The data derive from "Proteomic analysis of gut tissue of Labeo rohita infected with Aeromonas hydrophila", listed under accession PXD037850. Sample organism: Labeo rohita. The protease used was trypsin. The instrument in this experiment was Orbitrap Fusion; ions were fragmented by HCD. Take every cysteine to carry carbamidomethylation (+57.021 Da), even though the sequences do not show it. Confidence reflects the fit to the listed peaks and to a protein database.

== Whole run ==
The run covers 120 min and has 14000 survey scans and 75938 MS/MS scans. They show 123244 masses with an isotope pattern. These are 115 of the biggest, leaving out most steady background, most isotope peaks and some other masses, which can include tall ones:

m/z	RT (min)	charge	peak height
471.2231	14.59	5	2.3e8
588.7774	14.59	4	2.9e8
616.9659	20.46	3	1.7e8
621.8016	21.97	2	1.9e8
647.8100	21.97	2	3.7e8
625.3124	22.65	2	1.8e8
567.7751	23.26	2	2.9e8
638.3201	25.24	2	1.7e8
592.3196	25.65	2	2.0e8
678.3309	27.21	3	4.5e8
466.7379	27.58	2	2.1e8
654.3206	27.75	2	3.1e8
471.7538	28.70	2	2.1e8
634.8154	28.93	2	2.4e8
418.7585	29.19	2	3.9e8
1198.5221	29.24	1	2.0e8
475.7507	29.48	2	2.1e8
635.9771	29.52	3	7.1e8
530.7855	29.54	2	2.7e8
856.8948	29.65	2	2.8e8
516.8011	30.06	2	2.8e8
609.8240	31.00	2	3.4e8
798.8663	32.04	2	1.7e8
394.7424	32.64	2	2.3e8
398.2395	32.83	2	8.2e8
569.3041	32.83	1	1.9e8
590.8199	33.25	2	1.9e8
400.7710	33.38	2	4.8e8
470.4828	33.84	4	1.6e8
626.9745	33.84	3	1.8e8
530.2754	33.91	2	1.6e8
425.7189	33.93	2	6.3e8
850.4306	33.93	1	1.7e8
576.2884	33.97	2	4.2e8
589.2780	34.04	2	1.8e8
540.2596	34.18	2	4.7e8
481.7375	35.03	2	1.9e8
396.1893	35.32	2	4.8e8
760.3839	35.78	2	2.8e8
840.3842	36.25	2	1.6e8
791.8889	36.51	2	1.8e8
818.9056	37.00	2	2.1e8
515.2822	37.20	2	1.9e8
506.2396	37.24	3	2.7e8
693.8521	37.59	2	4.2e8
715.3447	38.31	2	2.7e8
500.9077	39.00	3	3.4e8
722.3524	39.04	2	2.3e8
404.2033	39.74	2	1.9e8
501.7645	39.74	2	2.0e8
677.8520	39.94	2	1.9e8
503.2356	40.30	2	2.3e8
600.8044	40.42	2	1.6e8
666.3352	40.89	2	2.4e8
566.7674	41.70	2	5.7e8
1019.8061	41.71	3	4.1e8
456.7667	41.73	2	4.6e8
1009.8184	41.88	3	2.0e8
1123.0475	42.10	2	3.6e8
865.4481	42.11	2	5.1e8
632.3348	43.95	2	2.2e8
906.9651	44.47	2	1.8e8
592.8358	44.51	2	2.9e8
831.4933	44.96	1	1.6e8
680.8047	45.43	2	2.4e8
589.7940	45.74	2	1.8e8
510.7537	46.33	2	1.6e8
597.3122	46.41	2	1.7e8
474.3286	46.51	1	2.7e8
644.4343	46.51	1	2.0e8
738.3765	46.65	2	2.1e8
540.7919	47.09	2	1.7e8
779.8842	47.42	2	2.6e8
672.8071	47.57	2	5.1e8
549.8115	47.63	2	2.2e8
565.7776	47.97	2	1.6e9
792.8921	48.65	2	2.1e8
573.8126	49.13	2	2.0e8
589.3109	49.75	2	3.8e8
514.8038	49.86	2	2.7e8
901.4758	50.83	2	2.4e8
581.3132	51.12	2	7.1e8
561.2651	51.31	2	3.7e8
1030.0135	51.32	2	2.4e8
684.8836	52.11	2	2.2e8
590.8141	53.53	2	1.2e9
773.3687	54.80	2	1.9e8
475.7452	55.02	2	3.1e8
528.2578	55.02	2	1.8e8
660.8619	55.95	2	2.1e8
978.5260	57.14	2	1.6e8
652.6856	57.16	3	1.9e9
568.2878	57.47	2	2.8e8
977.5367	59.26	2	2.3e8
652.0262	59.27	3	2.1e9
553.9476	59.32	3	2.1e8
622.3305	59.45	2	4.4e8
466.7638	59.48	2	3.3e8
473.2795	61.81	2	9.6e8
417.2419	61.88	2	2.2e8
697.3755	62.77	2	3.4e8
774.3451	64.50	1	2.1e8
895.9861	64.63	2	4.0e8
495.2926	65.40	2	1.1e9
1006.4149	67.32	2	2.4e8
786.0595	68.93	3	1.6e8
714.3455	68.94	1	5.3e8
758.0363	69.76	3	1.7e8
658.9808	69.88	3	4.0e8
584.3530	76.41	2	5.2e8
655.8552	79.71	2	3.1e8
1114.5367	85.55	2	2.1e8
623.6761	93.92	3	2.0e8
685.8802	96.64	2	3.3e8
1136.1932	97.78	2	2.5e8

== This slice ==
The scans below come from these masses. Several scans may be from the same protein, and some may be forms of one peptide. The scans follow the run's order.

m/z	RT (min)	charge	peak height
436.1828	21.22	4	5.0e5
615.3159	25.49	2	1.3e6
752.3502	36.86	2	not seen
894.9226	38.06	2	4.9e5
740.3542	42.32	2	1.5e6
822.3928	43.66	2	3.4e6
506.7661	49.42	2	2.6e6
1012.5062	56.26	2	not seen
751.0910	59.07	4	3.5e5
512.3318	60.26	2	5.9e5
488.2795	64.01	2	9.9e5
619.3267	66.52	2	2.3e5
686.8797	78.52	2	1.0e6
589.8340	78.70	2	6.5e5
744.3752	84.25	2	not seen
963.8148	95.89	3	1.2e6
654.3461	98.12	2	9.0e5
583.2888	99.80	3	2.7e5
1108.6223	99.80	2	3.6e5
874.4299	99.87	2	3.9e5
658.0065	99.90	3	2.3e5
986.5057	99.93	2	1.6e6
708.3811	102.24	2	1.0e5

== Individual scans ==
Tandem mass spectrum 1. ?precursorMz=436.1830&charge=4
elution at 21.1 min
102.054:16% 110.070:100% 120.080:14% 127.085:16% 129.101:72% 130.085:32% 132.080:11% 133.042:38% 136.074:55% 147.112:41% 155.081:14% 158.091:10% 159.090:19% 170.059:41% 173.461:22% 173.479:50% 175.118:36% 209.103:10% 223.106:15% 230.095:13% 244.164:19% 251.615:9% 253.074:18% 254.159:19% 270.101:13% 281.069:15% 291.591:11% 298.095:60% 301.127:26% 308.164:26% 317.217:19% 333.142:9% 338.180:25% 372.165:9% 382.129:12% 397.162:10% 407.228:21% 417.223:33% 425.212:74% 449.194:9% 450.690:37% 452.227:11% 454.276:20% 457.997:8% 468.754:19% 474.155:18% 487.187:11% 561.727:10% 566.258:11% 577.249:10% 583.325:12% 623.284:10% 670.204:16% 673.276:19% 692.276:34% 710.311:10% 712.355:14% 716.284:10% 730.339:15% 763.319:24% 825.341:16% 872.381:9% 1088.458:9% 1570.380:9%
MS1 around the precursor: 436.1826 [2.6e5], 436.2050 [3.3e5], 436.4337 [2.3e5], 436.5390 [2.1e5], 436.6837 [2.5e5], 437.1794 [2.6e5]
Fragment assignments:
y1 +K: 147.112
y3 +GL: 317.217
y4 +H: 454.276
y5 +E: 583.325
y6 +E: 712.355
y7 +C: 872.381
y9 +DT: 1088.458
y11++ +PC: 673.276
y11+++: 449.194
b3 +VCH: 397.162
y1-H2O: 129.101
y1-NH3: 130.085
E immonium: 102.054
H immonium: 110.070
C(cam) immonium: 133.042
Proposed sequence: VCHPCDTCEEHGLK (confidence 99%)
Protein: Tumor necrosis factor receptor superfamily member 6 (H4Q32_011004, A0ABQ8LVK2)

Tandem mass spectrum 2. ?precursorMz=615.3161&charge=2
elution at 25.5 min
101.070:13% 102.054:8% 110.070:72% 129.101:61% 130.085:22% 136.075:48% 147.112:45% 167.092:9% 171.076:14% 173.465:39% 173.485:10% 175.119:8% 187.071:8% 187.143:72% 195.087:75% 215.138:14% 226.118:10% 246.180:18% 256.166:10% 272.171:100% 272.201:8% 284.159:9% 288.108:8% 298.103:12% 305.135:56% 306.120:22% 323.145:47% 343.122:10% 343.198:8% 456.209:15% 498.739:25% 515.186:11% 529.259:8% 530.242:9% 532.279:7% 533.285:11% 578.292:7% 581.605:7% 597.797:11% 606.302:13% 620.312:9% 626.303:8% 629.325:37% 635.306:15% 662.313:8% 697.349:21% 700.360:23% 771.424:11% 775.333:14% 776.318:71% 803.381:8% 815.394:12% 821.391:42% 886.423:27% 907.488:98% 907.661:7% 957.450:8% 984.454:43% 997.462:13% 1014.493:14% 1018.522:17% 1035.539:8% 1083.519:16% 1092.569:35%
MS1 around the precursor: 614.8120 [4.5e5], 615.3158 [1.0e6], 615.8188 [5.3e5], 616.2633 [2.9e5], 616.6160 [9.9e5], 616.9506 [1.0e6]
Fragment assignments:
y1 +K: 147.112
y2 +V: 246.180
y6: 697.349
y8 +PI: 907.488
y9 +Q: 1035.539
y10 +G: 1092.569
b2 +HG: 195.087
b3 +Q: 323.145
b5 +PI: 533.285
b6 +S: 620.312
b8 +SN: 821.391
b9 +Y: 984.454
b10 +V: 1083.519
y1-H2O: 129.101
y1-NH3: 130.085
y9-NH3: 1018.522
b3-H2O: 305.135
b3-NH3: 306.120
b8-H2O: 803.381
a2: 167.092
precursor-H2O++: 606.302
internal QP: 226.118
internal PISSNY: 662.313
Q immonium: 101.070
H immonium: 110.070
Y immonium: 136.075
Proposed sequence: HGQPISSNYVK (confidence 99%)
Protein: ATP-dependent 6-phosphofructokinase (ROHU_023134, A0A498N2N2)

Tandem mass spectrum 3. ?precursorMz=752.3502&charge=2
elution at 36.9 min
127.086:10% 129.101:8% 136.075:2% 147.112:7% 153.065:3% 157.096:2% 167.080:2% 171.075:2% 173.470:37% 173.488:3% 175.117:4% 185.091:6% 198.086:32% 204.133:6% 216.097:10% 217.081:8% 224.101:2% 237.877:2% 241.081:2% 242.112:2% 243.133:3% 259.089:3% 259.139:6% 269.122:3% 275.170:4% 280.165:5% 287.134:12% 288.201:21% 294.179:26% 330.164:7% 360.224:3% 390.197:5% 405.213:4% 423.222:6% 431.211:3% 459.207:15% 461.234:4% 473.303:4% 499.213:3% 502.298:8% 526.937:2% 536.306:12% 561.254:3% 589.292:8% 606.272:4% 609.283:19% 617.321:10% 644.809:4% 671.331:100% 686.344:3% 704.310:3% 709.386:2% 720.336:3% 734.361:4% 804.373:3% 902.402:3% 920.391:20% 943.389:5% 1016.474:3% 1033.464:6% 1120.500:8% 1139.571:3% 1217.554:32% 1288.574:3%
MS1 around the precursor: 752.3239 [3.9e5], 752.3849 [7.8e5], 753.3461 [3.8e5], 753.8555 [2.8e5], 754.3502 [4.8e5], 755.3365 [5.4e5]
Fragment assignments:
y1 +K: 147.112
y2 +G: 204.133
y3 +A: 275.170
y4 +D: 390.197
y5 +A: 461.234
y7 +GA: 589.292
y8 +D: 704.310
y10 +SE: 920.391
y11 +I: 1033.464
y12 +S: 1120.500
y13 +P: 1217.554
y13++: 609.283
b3 +GSA: 216.097
b4 +A: 287.134
b8: 671.331
y1-H2O: 129.101
b3-H2O: 198.086
b4-H2O: 269.122
a4: 259.139
internal PS-CO: 157.096
internal PS-H2O: 167.080
internal PS: 185.091
internal SE: 217.081
internal ISE: 330.164
Proposed sequence: GSAAPSISEDGAADAGK (confidence 99%)
Protein: Large neutral amino acids transporter small subunit 2 (ROHU_024122, A0A498MP10)

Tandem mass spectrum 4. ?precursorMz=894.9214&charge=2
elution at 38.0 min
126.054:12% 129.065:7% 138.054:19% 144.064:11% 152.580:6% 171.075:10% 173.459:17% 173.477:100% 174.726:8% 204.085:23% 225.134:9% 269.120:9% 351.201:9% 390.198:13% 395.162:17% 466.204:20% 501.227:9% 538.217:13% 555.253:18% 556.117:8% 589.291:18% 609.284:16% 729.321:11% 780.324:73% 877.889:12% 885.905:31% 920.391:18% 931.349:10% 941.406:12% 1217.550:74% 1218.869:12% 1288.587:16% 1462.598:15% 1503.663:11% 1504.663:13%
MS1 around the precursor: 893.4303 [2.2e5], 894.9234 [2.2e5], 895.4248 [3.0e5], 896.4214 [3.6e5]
Relative to scan 3, this peptide measures about 285.14 Da heavier. Recurring here: scan 3's y4, y7, y10, y13 and y13++.
Fragment assignments:
y4: 390.198
y7 +GAA: 589.291
y10 +SED: 920.391
y13 +PSI: 1217.550
y13++: 609.284
y14 +A: 1288.587
y17 +GSA: 1503.663
b2-NH3: 269.120
b6-NH3: 555.253
precursor-H2O++: 885.905
y17 isotope: 1504.663
Proposed sequence: Q[Deamidated]RGSAAPSISEDGAADAGK (confidence 70%) or another sequence or form (confidence 30%)
Protein: Large neutral amino acids transporter small subunit 2 (ROHU_024122, A0A498MP10), if the peptide is right

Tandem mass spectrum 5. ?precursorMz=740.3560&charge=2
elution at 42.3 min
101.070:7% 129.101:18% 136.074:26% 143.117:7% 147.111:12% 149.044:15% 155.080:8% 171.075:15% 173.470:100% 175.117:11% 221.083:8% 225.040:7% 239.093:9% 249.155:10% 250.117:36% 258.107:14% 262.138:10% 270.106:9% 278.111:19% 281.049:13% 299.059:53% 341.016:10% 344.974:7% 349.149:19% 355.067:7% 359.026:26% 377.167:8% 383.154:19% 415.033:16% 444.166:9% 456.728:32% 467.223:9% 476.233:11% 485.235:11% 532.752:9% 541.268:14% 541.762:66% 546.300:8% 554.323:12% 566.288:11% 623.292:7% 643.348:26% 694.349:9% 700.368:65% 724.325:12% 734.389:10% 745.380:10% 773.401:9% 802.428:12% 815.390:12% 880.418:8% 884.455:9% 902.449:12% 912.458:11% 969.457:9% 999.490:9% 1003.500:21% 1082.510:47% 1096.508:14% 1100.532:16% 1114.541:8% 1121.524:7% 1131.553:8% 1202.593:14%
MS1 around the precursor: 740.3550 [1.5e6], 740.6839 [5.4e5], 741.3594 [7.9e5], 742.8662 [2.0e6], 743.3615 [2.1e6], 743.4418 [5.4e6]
Fragment assignments:
y1 +K: 147.111
y2 +D: 262.138
y3 +D: 377.167
y4 +V: 476.233
y8: 902.449
y9 +T: 1003.500
y10 +Q: 1131.553
y10++: 566.288
y11 +A: 1202.593
b2 +NY: 278.111
b3 +A: 349.149
y1-H2O: 129.101
y10-NH3: 1114.541
a2: 250.117
Q immonium: 101.070
Y immonium: 136.074
Proposed sequence: NYAQTGQQIVDDK (confidence 99%)
Protein: TLDc domain-containing protein (H4Q32_004274, A0ABQ8MXZ6)

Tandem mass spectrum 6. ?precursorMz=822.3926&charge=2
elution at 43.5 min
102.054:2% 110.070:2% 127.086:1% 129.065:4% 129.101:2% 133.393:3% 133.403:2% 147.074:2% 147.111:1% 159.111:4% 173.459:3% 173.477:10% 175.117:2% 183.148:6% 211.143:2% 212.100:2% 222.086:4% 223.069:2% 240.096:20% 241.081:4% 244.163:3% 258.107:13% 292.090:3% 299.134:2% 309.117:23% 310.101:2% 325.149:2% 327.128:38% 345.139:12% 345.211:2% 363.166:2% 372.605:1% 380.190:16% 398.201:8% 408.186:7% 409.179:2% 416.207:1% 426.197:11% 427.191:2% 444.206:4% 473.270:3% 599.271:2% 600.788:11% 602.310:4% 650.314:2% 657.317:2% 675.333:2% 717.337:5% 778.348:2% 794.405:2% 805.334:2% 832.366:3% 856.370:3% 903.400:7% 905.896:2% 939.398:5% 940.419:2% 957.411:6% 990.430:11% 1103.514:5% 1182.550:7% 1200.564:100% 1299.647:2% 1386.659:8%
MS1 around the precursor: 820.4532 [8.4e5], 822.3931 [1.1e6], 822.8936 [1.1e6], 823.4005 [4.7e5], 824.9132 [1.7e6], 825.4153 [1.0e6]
Fragment assignments:
y1 +K: 147.111
y2 +P: 244.163
y3 +T: 345.211
y4 +Q: 473.270
y5 +E: 602.310
y6 +D: 717.337
y7 +D: 832.366
y8 +A: 903.400
y9 +S: 990.430
y10 +L: 1103.514
y11 +P: 1200.564
y11++: 600.788
y12++ +V: 650.314
y13 +S: 1386.659
b2 +EQ: 258.107
b3 +S: 345.139
b4 +V: 444.206
y1-H2O: 129.101
y11-H2O: 1182.550
b2-H2O: 240.096
b2-NH3: 241.081
b3-H2O: 327.128
b4-H2O: 426.197
b8-H2O: 794.405
a1: 102.054
internal PL-CO: 183.148
internal PL: 211.143
Proposed sequence: EQSVPLSADDEQTPK (confidence 99%)
Protein: Large neutral amino acids transporter small subunit 2 (ROHU_024122, A0A498MP10)

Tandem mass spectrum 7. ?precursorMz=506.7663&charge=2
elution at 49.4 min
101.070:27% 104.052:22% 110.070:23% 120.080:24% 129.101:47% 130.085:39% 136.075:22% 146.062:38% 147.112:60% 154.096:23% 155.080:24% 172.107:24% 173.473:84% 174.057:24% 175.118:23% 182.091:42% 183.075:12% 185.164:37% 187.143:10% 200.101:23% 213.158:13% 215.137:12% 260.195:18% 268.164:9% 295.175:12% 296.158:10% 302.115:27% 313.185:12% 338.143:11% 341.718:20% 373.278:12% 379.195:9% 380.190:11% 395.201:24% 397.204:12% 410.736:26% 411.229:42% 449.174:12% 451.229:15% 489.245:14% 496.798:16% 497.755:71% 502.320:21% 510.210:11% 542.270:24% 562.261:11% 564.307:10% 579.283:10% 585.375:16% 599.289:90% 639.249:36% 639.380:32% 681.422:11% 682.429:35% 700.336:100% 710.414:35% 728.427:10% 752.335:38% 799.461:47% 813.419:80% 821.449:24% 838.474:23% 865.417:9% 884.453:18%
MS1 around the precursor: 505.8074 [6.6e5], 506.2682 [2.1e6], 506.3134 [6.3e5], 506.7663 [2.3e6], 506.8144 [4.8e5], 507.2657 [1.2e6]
Fragment assignments:
y1 +R: 175.118
y3 +GY: 395.201
y4 +F: 542.270
y5 +G: 599.289
y6 +T: 700.336
y7 +L: 813.419
y8 +A: 884.453
b2 +QA: 200.101
b3 +L: 313.185
b2-H2O: 182.091
b2-NH3: 183.075
b3-H2O: 295.175
b3-NH3: 296.158
b4-NH3: 397.204
a1: 101.070
a2: 172.107
precursor-H2O++: 497.755
F immonium: 120.080
Y immonium: 136.075
Proposed sequence: QALTGFGYR (confidence 99%)
Protein: Programmed cell death protein 6 (ROHU_019437, A0A498MR44)

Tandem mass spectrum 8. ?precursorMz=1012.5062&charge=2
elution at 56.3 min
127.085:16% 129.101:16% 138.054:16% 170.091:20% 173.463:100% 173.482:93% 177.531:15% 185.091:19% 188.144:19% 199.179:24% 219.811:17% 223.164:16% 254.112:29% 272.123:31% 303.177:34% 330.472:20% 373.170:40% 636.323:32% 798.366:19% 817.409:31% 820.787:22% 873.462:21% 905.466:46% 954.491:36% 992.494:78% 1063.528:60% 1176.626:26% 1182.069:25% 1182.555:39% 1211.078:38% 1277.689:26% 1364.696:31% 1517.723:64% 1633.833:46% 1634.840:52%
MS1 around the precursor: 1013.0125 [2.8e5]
Fragment assignments:
y6: 636.323
y9 +PTA: 905.466
y10 +S: 992.494
y11 +A: 1063.528
y12 +L: 1176.626
y13 +T: 1277.689
y14 +S: 1364.696
y17 +PAT: 1633.833
y17++: 817.409
y1-H2O: 129.101
b3-H2O: 272.123
b4-H2O: 373.170
y17 isotope: 1634.840
Proposed sequence: STTTPATSTLASPTAGPSFTK (confidence 90%)
Protein: Interferon-induced protein 44-like (H4Q32_000038, A0ABQ8LHH5)

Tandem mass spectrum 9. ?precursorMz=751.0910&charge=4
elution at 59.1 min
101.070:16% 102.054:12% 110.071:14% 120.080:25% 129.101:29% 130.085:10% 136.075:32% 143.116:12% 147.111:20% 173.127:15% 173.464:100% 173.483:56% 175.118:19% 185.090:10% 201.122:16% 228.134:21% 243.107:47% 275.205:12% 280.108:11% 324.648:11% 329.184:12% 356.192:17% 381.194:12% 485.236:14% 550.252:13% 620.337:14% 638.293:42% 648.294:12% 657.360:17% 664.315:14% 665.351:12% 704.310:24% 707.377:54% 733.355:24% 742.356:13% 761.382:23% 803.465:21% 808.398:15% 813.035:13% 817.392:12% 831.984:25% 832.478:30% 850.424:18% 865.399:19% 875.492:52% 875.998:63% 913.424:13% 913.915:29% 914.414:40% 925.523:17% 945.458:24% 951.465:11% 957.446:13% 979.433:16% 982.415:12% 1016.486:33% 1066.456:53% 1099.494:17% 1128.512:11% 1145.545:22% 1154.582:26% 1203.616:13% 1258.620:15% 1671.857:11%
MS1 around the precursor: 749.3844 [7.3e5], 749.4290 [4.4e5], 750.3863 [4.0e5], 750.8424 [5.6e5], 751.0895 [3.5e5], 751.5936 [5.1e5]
Fragment assignments:
y1 +K: 147.111
y5: 638.293
y9: 1066.456
y15++: 865.399
y16++ +P: 913.915
y17++ +S: 957.446
b2 +VQ: 228.134
b3 +T: 329.184
b8: 913.424
b19++: 1016.486
y1-H2O: 129.101
y1-NH3: 130.085
y20-H2O++: 1099.494
y21-NH3++: 1128.512
b14-H2O++: 704.310
internal PPGVCH: 648.294
Q immonium: 101.070
E immonium: 102.054
H immonium: 110.071
F immonium: 120.080
y16++ isotope: 914.414
Proposed sequence: VQTFHDGQSSSPPGVCHIPMAEPFCSK as its M+1 isotope (confidence 90%)
Protein: Purine nucleoside phosphorylase (H4Q32_005270, A0ABQ8N341)

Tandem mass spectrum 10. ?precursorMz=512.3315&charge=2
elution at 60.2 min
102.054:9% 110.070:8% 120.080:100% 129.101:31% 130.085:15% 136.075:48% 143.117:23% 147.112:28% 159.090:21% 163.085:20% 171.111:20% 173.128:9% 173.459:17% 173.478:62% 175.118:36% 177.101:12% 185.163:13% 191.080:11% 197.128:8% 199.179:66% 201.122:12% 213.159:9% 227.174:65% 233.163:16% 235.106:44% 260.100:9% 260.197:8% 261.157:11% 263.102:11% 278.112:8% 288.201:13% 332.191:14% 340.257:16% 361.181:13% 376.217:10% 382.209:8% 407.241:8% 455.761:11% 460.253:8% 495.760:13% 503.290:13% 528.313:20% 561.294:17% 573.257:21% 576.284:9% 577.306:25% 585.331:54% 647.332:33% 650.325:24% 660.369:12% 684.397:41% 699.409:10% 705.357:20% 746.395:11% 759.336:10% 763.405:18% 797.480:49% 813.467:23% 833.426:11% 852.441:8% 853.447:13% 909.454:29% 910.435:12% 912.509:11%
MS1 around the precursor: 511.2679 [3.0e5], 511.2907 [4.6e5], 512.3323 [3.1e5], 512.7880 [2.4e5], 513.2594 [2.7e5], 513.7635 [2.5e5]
Fragment assignments:
y1 +K: 147.112
y4 +GAG: 332.191
y6 +PV: 528.313
y7 +G: 585.331
y8 +V: 684.397
y9 +L: 797.480
b2 +IL: 227.174
b3 +L: 340.257
y1-H2O: 129.101
y1-NH3: 130.085
a2: 199.179
Proposed sequence: ILLVGPVGAGK (confidence 99%)
Protein: TLDc domain-containing protein (H4Q32_004274, A0ABQ8MXZ6)
Probable co-eluting peptide: RTGEEWLVTVADR (3+, m/z 511.27): y1 175.118, y3 361.181, y5 561.294, b5 573.257, b6 759.336

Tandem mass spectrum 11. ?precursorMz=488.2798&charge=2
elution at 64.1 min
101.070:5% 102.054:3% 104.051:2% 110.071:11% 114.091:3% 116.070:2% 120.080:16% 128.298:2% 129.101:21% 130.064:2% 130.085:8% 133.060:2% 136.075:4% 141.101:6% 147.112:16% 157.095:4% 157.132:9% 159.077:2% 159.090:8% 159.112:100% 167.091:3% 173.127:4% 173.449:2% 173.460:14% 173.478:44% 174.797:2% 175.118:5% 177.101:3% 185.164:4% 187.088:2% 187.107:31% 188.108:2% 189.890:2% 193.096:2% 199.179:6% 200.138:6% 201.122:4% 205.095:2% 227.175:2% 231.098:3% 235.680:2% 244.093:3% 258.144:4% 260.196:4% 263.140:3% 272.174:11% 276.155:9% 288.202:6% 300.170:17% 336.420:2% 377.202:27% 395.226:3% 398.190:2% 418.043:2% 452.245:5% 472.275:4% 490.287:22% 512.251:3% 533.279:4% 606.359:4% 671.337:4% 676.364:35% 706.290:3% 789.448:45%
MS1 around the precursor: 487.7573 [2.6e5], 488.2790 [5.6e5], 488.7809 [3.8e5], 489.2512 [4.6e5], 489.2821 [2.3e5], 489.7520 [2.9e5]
Fragment assignments:
y1 +K: 147.112
y2 +E: 276.155
y3 +T: 377.202
y4 +L: 490.287
y5 +W: 676.364
y6 +L: 789.448
y6++: 395.226
b2 +SV: 187.107
y1-H2O: 129.101
y1-NH3: 130.085
y2-H2O: 258.144
y4-H2O: 472.275
a2: 159.112
internal TE: 231.098
internal LW-CO: 272.174
internal LW: 300.170
E immonium: 102.054
W immonium: 159.090
b2 isotope: 188.108
Proposed sequence: SVLWLTEK (confidence 99%)
Protein: ATP-dependent 6-phosphofructokinase (ROHU_023134, A0A498N2N2)

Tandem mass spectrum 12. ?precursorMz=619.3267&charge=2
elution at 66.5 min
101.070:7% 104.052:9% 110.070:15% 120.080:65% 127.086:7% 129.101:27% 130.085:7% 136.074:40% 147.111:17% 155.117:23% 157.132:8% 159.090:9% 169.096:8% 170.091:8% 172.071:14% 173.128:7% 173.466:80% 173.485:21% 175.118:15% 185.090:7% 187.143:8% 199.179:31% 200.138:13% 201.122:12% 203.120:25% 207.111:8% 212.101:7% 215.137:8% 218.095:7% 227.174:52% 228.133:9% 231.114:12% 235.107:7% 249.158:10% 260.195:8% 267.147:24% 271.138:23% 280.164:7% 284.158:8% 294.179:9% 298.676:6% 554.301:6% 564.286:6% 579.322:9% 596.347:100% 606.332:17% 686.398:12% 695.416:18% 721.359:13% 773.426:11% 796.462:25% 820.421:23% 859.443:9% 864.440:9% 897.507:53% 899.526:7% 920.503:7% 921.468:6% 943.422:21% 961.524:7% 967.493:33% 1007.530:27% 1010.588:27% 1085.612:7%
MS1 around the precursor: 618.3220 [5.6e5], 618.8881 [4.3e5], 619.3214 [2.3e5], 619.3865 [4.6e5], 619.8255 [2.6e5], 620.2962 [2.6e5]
Fragment assignments:
y1 +K: 147.111
y2 +L: 260.195
y6: 686.398
y7 +S: 773.426
y8 +F: 920.503
y9 +S: 1007.530
b2 +VM: 231.114
y1-H2O: 129.101
y1-NH3: 130.085
a2: 203.120
M immonium: 104.052
F immonium: 120.080
Proposed sequence: VMSFSPVTELK (confidence 99%)
Protein: ATP-dependent 6-phosphofructokinase (ROHU_023134, A0A498N2N2)
Probable co-eluting peptide: ILITTVPPNLR (2+, m/z 618.89): y1 175.118, b2 227.174, y5 596.347, y6 695.416, y7 796.462, y8 897.507, y9 1010.588

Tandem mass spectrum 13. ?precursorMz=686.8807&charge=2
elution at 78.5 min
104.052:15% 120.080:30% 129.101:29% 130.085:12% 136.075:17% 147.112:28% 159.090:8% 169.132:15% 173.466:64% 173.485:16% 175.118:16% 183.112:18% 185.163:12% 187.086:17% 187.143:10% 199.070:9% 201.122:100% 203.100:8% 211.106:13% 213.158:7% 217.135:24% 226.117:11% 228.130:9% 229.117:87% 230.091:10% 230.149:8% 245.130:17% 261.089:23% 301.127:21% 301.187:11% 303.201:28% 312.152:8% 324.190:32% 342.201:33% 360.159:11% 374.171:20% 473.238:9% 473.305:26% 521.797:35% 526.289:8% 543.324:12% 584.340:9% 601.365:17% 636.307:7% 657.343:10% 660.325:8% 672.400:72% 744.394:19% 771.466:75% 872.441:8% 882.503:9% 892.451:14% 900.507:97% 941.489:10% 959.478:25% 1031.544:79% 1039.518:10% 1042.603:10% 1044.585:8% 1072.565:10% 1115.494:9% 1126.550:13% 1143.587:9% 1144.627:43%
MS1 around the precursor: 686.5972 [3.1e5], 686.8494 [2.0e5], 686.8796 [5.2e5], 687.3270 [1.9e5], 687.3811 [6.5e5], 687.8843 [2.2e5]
Fragment assignments:
y1 +K: 147.112
y3 +GV: 303.201
y5 +GL: 473.305
y6 +Q: 601.365
y6++: 301.187
y7 +A: 672.400
y8 +V: 771.466
y9 +E: 900.507
y10 +M: 1031.544
y11 +L: 1144.627
b2 +EV: 229.117
b3 +L: 342.201
b4 +M: 473.238
y1-H2O: 129.101
y1-NH3: 130.085
y6-NH3: 584.340
y9-H2O: 882.503
b2-H2O: 211.106
b3-H2O: 324.190
a2: 201.122
internal VL-CO: 185.163
internal VL: 213.158
internal LM-CO: 217.135
internal LM: 245.130
internal ME: 261.089
internal MEV: 360.159
internal LME: 374.171
M immonium: 104.052
Proposed sequence: EVLMEVAQGLGVK (confidence 99%)
Protein: Purine nucleoside phosphorylase (H4Q32_005270, A0ABQ8N341)

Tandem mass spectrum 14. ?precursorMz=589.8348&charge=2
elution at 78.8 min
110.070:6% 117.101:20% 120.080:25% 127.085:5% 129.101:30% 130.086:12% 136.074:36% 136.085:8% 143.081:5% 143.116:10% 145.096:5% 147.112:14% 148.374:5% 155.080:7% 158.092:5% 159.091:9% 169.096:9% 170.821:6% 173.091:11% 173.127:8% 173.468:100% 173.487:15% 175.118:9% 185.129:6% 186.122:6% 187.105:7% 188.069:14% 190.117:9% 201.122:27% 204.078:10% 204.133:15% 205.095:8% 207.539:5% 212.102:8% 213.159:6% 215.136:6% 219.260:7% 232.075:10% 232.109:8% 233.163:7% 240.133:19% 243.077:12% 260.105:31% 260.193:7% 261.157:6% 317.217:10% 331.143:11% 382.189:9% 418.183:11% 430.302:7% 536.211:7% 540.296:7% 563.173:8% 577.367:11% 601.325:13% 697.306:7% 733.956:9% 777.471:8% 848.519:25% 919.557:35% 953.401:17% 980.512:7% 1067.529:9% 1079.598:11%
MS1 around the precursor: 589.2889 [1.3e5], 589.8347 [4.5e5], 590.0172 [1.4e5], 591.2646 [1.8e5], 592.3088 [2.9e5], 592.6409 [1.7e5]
Fragment assignments:
y1 +K: 147.112
y2 +G: 204.133
y3 +L: 317.217
y4 +L: 430.302
y5 +F: 577.367
y8 +ASL: 848.519
y9 +A: 919.557
y10++ +C: 540.296
b2 +VC: 260.105
b3 +A: 331.143
y1-H2O: 129.101
y1-NH3: 130.086
y2-H2O: 186.122
y2-NH3: 187.105
a2: 232.109
F immonium: 120.080
Proposed sequence: VCAASLFLLGK (confidence 99%)
Protein: Mitochondrial fission process protein 1 (H4Q32_002320, A0ABQ8MMX6)

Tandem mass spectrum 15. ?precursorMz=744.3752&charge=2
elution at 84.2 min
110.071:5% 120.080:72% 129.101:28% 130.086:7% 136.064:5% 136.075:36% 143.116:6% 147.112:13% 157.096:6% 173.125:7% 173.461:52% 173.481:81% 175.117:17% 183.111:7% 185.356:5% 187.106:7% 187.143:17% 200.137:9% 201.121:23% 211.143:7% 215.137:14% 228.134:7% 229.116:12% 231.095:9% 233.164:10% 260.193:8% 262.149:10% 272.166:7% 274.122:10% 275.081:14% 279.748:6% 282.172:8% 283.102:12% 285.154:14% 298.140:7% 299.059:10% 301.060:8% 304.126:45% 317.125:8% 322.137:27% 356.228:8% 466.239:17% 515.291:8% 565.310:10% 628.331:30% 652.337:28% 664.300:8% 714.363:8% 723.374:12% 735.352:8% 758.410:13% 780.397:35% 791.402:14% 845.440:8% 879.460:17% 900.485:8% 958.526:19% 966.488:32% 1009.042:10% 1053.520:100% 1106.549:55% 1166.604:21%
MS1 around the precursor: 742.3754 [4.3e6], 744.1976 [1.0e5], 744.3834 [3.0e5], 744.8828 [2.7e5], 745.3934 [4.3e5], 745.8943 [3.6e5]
Fragment assignments:
y1 +R: 175.117
y4 +FSG: 466.239
y5 +V: 565.310
y6 +S: 652.337
y7 +Q: 780.397
y8 +V: 879.460
y9 +S: 966.488
y10 +S: 1053.520
y11 +I: 1166.604
b3 +SSF: 322.137
b3-H2O: 304.126
F immonium: 120.080
Proposed sequence: SSFISSVQSVFSGR (confidence 99%)
Protein: Interferon-induced protein 44-like (H4Q32_000038, A0ABQ8LHH5)

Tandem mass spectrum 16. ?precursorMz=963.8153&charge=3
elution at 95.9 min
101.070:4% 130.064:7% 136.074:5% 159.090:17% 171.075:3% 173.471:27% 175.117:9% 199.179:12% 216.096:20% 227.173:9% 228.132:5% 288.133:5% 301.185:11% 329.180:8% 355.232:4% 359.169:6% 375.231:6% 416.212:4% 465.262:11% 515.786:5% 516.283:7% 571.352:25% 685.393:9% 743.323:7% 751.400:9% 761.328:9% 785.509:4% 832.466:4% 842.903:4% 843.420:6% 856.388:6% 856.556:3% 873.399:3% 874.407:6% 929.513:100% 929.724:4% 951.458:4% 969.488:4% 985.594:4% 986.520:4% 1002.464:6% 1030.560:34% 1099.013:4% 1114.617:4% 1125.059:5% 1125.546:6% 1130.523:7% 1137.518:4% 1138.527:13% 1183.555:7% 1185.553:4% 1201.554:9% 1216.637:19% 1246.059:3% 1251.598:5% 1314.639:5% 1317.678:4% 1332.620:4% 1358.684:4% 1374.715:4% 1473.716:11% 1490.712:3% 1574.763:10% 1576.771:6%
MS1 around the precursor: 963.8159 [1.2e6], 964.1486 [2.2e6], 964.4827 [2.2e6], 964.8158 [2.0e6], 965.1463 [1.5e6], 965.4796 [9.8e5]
Fragment assignments:
y1 +R: 175.117
y3 +TV: 375.231
y5 +PV: 571.352
y6 +N: 685.393
y7 +F: 832.466
y8 +P: 929.513
y8++: 465.262
y9 +T: 1030.560
y9++: 515.786
y10 +W: 1216.637
y11 +T: 1317.678
y12 +G: 1374.715
b3 +SGA: 216.096
b4 +I: 329.180
b5 +S: 416.212
b8 +DTE: 761.328
b9 +L: 874.407
b10 +Q: 1002.464
b11 +Q: 1130.523
b12 +A: 1201.554
b13 +L: 1314.639
b8-H2O: 743.323
b9-H2O: 856.388
b12-H2O: 1183.555
a4: 301.185
internal TW: 288.133
internal PFN: 359.169
Q immonium: 101.070
W immonium: 159.090
Proposed sequence: SGAISDTELQQALSNGTWTPFNPVTVR (confidence 99%)
Protein: Programmed cell death protein 6 (ROHU_019437, A0A498MR44)

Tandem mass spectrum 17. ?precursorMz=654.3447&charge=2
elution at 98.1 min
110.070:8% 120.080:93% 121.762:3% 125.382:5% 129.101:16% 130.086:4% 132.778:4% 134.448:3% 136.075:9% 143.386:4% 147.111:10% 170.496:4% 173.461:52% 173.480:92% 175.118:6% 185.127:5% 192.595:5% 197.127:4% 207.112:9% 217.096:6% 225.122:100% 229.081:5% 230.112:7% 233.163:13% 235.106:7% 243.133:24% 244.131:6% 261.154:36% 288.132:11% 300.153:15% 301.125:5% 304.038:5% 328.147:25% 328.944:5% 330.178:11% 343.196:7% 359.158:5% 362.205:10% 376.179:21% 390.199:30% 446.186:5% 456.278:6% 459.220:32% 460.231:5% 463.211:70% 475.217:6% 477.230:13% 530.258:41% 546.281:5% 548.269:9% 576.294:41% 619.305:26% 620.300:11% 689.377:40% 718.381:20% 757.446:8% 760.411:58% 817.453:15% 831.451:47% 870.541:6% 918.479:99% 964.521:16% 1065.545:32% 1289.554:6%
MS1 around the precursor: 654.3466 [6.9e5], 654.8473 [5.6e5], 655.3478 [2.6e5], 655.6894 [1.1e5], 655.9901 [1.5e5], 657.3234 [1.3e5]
Fragment assignments:
y1 +K: 147.111
y2 +N: 261.154
y3 +D: 376.179
y4 +S: 463.211
y5 +L: 576.294
y6 +L: 689.377
y7 +A: 760.411
y8 +A: 831.451
y9 +S: 918.479
y10 +F: 1065.545
b2 +[Acetyl]-SL: 243.133
b3 +F: 390.199
b4 +S: 477.230
b5 +A: 548.269
b6 +A: 619.305
y1-H2O: 129.101
y1-NH3: 130.086
y4-NH3: 446.186
b2-H2O: 225.122
b4-H2O: 459.220
b5-H2O: 530.258
a3: 362.205
internal AL: 185.127
internal FS-CO: 207.112
internal FS-H2O: 217.096
internal SAA: 230.112
internal FS: 235.106
internal SAAL: 343.196
F immonium: 120.080
Proposed sequence: [Acetyl]-SLFSAALLSDNK (confidence 99%)
Protein: Interferon-induced protein 44-like (H4Q32_000038, A0ABQ8LHH5)

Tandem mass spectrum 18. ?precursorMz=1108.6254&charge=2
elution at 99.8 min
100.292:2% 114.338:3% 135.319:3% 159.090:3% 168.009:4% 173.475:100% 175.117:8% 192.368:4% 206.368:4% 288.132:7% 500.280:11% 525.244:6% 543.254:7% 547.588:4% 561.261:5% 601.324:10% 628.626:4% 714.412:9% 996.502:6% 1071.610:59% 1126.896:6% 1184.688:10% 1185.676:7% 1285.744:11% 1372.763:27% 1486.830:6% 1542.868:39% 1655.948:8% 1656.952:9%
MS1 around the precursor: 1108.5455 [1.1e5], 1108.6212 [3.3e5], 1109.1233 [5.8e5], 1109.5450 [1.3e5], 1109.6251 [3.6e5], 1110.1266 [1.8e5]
Fragment assignments:
y1 +R: 175.117
y4 +PID: 500.280
y5 +T: 601.324
y6 +I: 714.412
y9 +PFI: 1071.610
y10 +I: 1184.688
y11 +T: 1285.744
y12 +S: 1372.763
y14 +GL: 1542.868
y15 +I: 1655.948
b2 +WT: 288.132
b5 +TTA: 561.261
b5-H2O: 543.254
W immonium: 159.090
y15 isotope: 1656.952
Proposed sequence: WTTTAIGLSTIPFIITPIDR (confidence 99%)
Protein: Mitochondrial fission process protein 1 (H4Q32_002320, A0ABQ8MMX6)

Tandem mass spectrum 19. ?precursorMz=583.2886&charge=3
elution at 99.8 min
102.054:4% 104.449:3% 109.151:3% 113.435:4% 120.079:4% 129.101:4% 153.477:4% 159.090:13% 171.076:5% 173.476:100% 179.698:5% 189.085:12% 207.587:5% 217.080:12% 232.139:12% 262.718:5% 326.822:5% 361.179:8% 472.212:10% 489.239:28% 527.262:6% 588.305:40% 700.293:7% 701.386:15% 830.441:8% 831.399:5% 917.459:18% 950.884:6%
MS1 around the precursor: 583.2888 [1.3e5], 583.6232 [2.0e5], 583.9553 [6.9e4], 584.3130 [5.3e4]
Fragment assignments:
y2 +GR: 232.139
y3 +E: 361.179
y4 +Q: 489.239
y5 +V: 588.305
y6 +L: 701.386
y7 +E: 830.441
y8 +S: 917.459
b2 +SE: 217.080
y4-NH3: 472.212
b6-H2O: 700.293
a2: 189.085
E immonium: 102.054
W immonium: 159.090
Proposed sequence: SEWSDLLSELVQEGR (confidence 99%)
Protein: ATP-dependent 6-phosphofructokinase (ROHU_023134, A0A498N2N2)

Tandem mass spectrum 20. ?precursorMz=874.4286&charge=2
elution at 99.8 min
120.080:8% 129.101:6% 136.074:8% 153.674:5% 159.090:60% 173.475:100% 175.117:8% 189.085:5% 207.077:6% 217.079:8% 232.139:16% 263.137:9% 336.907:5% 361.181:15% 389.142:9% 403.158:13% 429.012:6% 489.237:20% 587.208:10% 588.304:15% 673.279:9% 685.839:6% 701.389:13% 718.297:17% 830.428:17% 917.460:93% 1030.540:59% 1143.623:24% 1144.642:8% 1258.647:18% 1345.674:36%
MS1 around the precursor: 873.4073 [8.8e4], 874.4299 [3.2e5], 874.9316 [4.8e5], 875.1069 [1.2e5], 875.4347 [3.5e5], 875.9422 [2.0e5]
Same neutral mass as scan 19, in a different charge state and at about the same time. The peaks in common include that scan's b2, y2, y3, y4, y5, y6, y7 and y8.
Fragment assignments:
y1 +R: 175.117
y2 +G: 232.139
y3 +E: 361.181
y4 +Q: 489.237
y5 +V: 588.304
y6 +L: 701.389
y7 +E: 830.428
y8 +S: 917.460
y9 +L: 1030.540
y10 +L: 1143.623
y11 +D: 1258.647
y12 +S: 1345.674
b2 +SE: 217.079
b3 +W: 403.158
b6 +SDL: 718.297
b5-H2O: 587.208
a2: 189.085
internal WSD: 389.142
W immonium: 159.090
Proposed sequence: SEWSDLLSELVQEGR (confidence 99%)
Protein: ATP-dependent 6-phosphofructokinase (ROHU_023134, A0A498N2N2)

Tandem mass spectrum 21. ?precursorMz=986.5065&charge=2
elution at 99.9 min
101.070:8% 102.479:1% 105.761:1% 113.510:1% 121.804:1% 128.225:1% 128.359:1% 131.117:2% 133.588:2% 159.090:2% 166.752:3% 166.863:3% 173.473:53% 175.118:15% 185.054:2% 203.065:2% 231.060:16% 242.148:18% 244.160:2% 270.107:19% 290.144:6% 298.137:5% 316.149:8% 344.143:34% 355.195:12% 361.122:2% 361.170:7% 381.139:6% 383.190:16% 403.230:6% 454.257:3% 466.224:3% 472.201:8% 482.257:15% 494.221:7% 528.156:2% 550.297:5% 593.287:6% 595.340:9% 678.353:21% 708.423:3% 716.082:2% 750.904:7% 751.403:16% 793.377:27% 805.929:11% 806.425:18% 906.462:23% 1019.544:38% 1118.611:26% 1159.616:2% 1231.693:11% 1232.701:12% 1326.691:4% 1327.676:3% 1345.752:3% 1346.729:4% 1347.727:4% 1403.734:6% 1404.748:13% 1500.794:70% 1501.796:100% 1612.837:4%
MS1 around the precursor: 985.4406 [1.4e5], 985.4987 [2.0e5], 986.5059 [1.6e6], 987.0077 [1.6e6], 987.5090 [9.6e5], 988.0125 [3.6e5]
Fragment assignments:
y1 +R: 175.118
y2 +D: 290.144
y3 +I: 403.230
y4 +F: 550.297
y5 +Q: 678.353
y6 +D: 793.377
y7 +I: 906.462
y8 +L: 1019.544
y9 +V: 1118.611
y10 +I: 1231.693
y11 +D: 1346.729
y12 +G: 1403.734
y13 +P: 1500.794
y13++: 750.904
b2 +DD: 231.060
b3 +I: 344.143
b4 +Q: 472.201
y14-H2O++: 805.929
y14-NH3++: 806.425
a2: 203.065
a3: 316.149
internal IQ: 242.148
internal PGD: 270.107
internal PGDI: 383.190
internal PGDIV: 482.257
internal PGDIVL: 595.340
Q immonium: 101.070
y10 isotope: 1232.701
y11 isotope: 1347.727
y13 isotope: 1501.796
Proposed sequence: DDIQPGDIVLIDQFIDR (confidence 99%)
Protein: Purine nucleoside phosphorylase (H4Q32_005270, A0ABQ8N341)

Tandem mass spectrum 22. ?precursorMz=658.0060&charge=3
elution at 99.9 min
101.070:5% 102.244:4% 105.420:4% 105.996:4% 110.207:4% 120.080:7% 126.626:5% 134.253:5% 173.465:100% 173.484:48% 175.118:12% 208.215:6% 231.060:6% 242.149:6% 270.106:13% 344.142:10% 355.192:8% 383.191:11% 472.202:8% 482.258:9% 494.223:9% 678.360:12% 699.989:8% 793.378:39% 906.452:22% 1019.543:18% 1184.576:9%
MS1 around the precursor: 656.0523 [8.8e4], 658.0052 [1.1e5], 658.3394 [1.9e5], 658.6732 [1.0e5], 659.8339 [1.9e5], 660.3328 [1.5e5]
Same neutral mass as scan 21, in a different charge state and at about the same time. Shared peaks include that scan's b2, b3, b4, y1, y5, y6, y7 and y8.
Fragment assignments:
y1 +R: 175.118
y5: 678.360
y6 +D: 793.378
y7 +I: 906.452
y8 +L: 1019.543
b2 +DD: 231.060
b3 +I: 344.142
b4 +Q: 472.202
internal PGD: 270.106
internal PGDI: 383.191
internal PGDIV: 482.258
Q immonium: 101.070
F immonium: 120.080
Proposed sequence: DDIQPGDIVLIDQFIDR (confidence 99%)
Protein: Purine nucleoside phosphorylase (H4Q32_005270, A0ABQ8N341)

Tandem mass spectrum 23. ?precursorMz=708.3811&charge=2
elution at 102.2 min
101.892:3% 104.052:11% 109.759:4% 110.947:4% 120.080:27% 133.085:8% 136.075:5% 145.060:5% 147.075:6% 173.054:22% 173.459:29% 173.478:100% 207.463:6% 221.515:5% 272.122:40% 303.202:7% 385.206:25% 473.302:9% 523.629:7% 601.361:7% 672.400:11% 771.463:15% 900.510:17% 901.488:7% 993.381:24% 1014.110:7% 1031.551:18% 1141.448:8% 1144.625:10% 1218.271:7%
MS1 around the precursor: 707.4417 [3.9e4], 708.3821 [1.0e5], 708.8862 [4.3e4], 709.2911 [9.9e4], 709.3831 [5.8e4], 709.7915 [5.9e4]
Relative to scan 13, the neutral mass is about 43.00 Da heavier. Recurring here: that scan's y3, y5, y6, y7, y8, y9, y10 and y11. Moved by the same mass: that scan's b2 to 272.122, b3 to 385.206.
Fragment assignments:
y3 +GVK: 303.202
y5 +GL: 473.302
y6 +Q: 601.361
y7 +A: 672.400
y8 +V: 771.463
y9 +E: 900.510
y10 +M: 1031.551
y11 +L: 1144.625
b1 +[Carbamyl]-E: 173.054
b2 +V: 272.122
b3 +L: 385.206
a1: 145.060
M immonium: 104.052
Proposed sequence: [Carbamyl]-EVLMEVAQGLGVK (confidence 90%)
Protein: Purine nucleoside phosphorylase (H4Q32_005270, A0ABQ8N341)

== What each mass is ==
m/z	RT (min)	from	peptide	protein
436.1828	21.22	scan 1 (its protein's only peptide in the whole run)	VCHPCDTCEEHGLK	Tumor necrosis factor receptor superfamily member 6 (A0ABQ8LVK2) (rests on one peptide)
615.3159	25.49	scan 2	HGQPISSNYVK	ATP-dependent 6-phosphofructokinase (A0A498N2N2)
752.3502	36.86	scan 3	GSAAPSISEDGAADAGK	Large neutral amino acids transporter small subunit 2 (A0A498MP10)
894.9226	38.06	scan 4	Q[Deamidated]RGSAAPSISEDGAADAGK (uncertain)	Large neutral amino acids transporter small subunit 2 (A0A498MP10), if the peptide is right
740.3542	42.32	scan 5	NYAQTGQQIVDDK	TLDc domain-containing protein (A0ABQ8MXZ6)
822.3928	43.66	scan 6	EQSVPLSADDEQTPK	Large neutral amino acids transporter small subunit 2 (A0A498MP10)
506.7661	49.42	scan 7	QALTGFGYR	Programmed cell death protein 6 (A0A498MR44)
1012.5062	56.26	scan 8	STTTPATSTLASPTAGPSFTK	Interferon-induced protein 44-like (A0ABQ8LHH5)
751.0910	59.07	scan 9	VQTFHDGQSSSPPGVCHIPMAEPFCSK as its M+1 isotope	Purine nucleoside phosphorylase (A0ABQ8N341)
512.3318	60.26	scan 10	ILLVGPVGAGK	TLDc domain-containing protein (A0ABQ8MXZ6)
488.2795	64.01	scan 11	SVLWLTEK	ATP-dependent 6-phosphofructokinase (A0A498N2N2)
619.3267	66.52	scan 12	VMSFSPVTELK	ATP-dependent 6-phosphofructokinase (A0A498N2N2)
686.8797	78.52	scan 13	EVLMEVAQGLGVK	Purine nucleoside phosphorylase (A0ABQ8N341)
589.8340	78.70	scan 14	VCAASLFLLGK	Mitochondrial fission process protein 1 (A0ABQ8MMX6)
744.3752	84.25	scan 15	SSFISSVQSVFSGR	Interferon-induced protein 44-like (A0ABQ8LHH5)
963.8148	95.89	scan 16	SGAISDTELQQALSNGTWTPFNPVTVR	Programmed cell death protein 6 (A0A498MR44)
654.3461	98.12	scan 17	[Acetyl]-SLFSAALLSDNK	Interferon-induced protein 44-like (A0ABQ8LHH5)
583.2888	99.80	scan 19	SEWSDLLSELVQEGR	ATP-dependent 6-phosphofructokinase (A0A498N2N2)
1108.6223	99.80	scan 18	WTTTAIGLSTIPFIITPIDR	Mitochondrial fission process protein 1 (A0ABQ8MMX6)
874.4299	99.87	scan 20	SEWSDLLSELVQEGR	ATP-dependent 6-phosphofructokinase (A0A498N2N2)
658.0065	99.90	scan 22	DDIQPGDIVLIDQFIDR	Purine nucleoside phosphorylase (A0ABQ8N341)
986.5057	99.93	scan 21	DDIQPGDIVLIDQFIDR	Purine nucleoside phosphorylase (A0ABQ8N341)
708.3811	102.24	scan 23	[Carbamyl]-EVLMEVAQGLGVK	Purine nucleoside phosphorylase (A0ABQ8N341)

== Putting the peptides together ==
- Scans 2, 11, 12, 19 and 20: 4 peptides of ATP-dependent 6-phosphofructokinase (ROHU_023134, A0A498N2N2). These scans cover residues 129-143, 269-279, 663-670 and 697-707 of its 761 residues.
- Scans 3 and 6: 2 peptides of Large neutral amino acids transporter small subunit 2 (ROHU_024122, A0A498MP10). These scans cover residues 9-25 and 511-525 of its 529 residues. Scan 4 may belong here too.
- Scans 5 and 10: 2 peptides of TLDc domain-containing protein (H4Q32_004274, A0ABQ8MXZ6). These scans cover residues 1322-1334 and 1453-1463 of its 2307 residues.
- Scans 7 and 16: 2 peptides of Programmed cell death protein 6 (ROHU_019437, A0A498MR44). These scans cover residues 34-60 and 111-119 of its 185 residues.
- Scans 8, 15 and 17: 3 peptides of Interferon-induced protein 44-like (H4Q32_000038, A0ABQ8LHH5). These scans cover residues 2-13, 51-71 and 142-155 of its 372 residues.
- Scans 9, 13, 21, 22 and 23: 3 peptides of Purine nucleoside phosphorylase (H4Q32_005270, A0ABQ8N341). These scans cover residues 93-109, 114-140 and 143-155 of its 226 residues.
- Scans 14 and 18: 2 peptides of Mitochondrial fission process protein 1 (H4Q32_002320, A0ABQ8MMX6). These scans cover residues 104-114 and 125-144 of its 165 residues.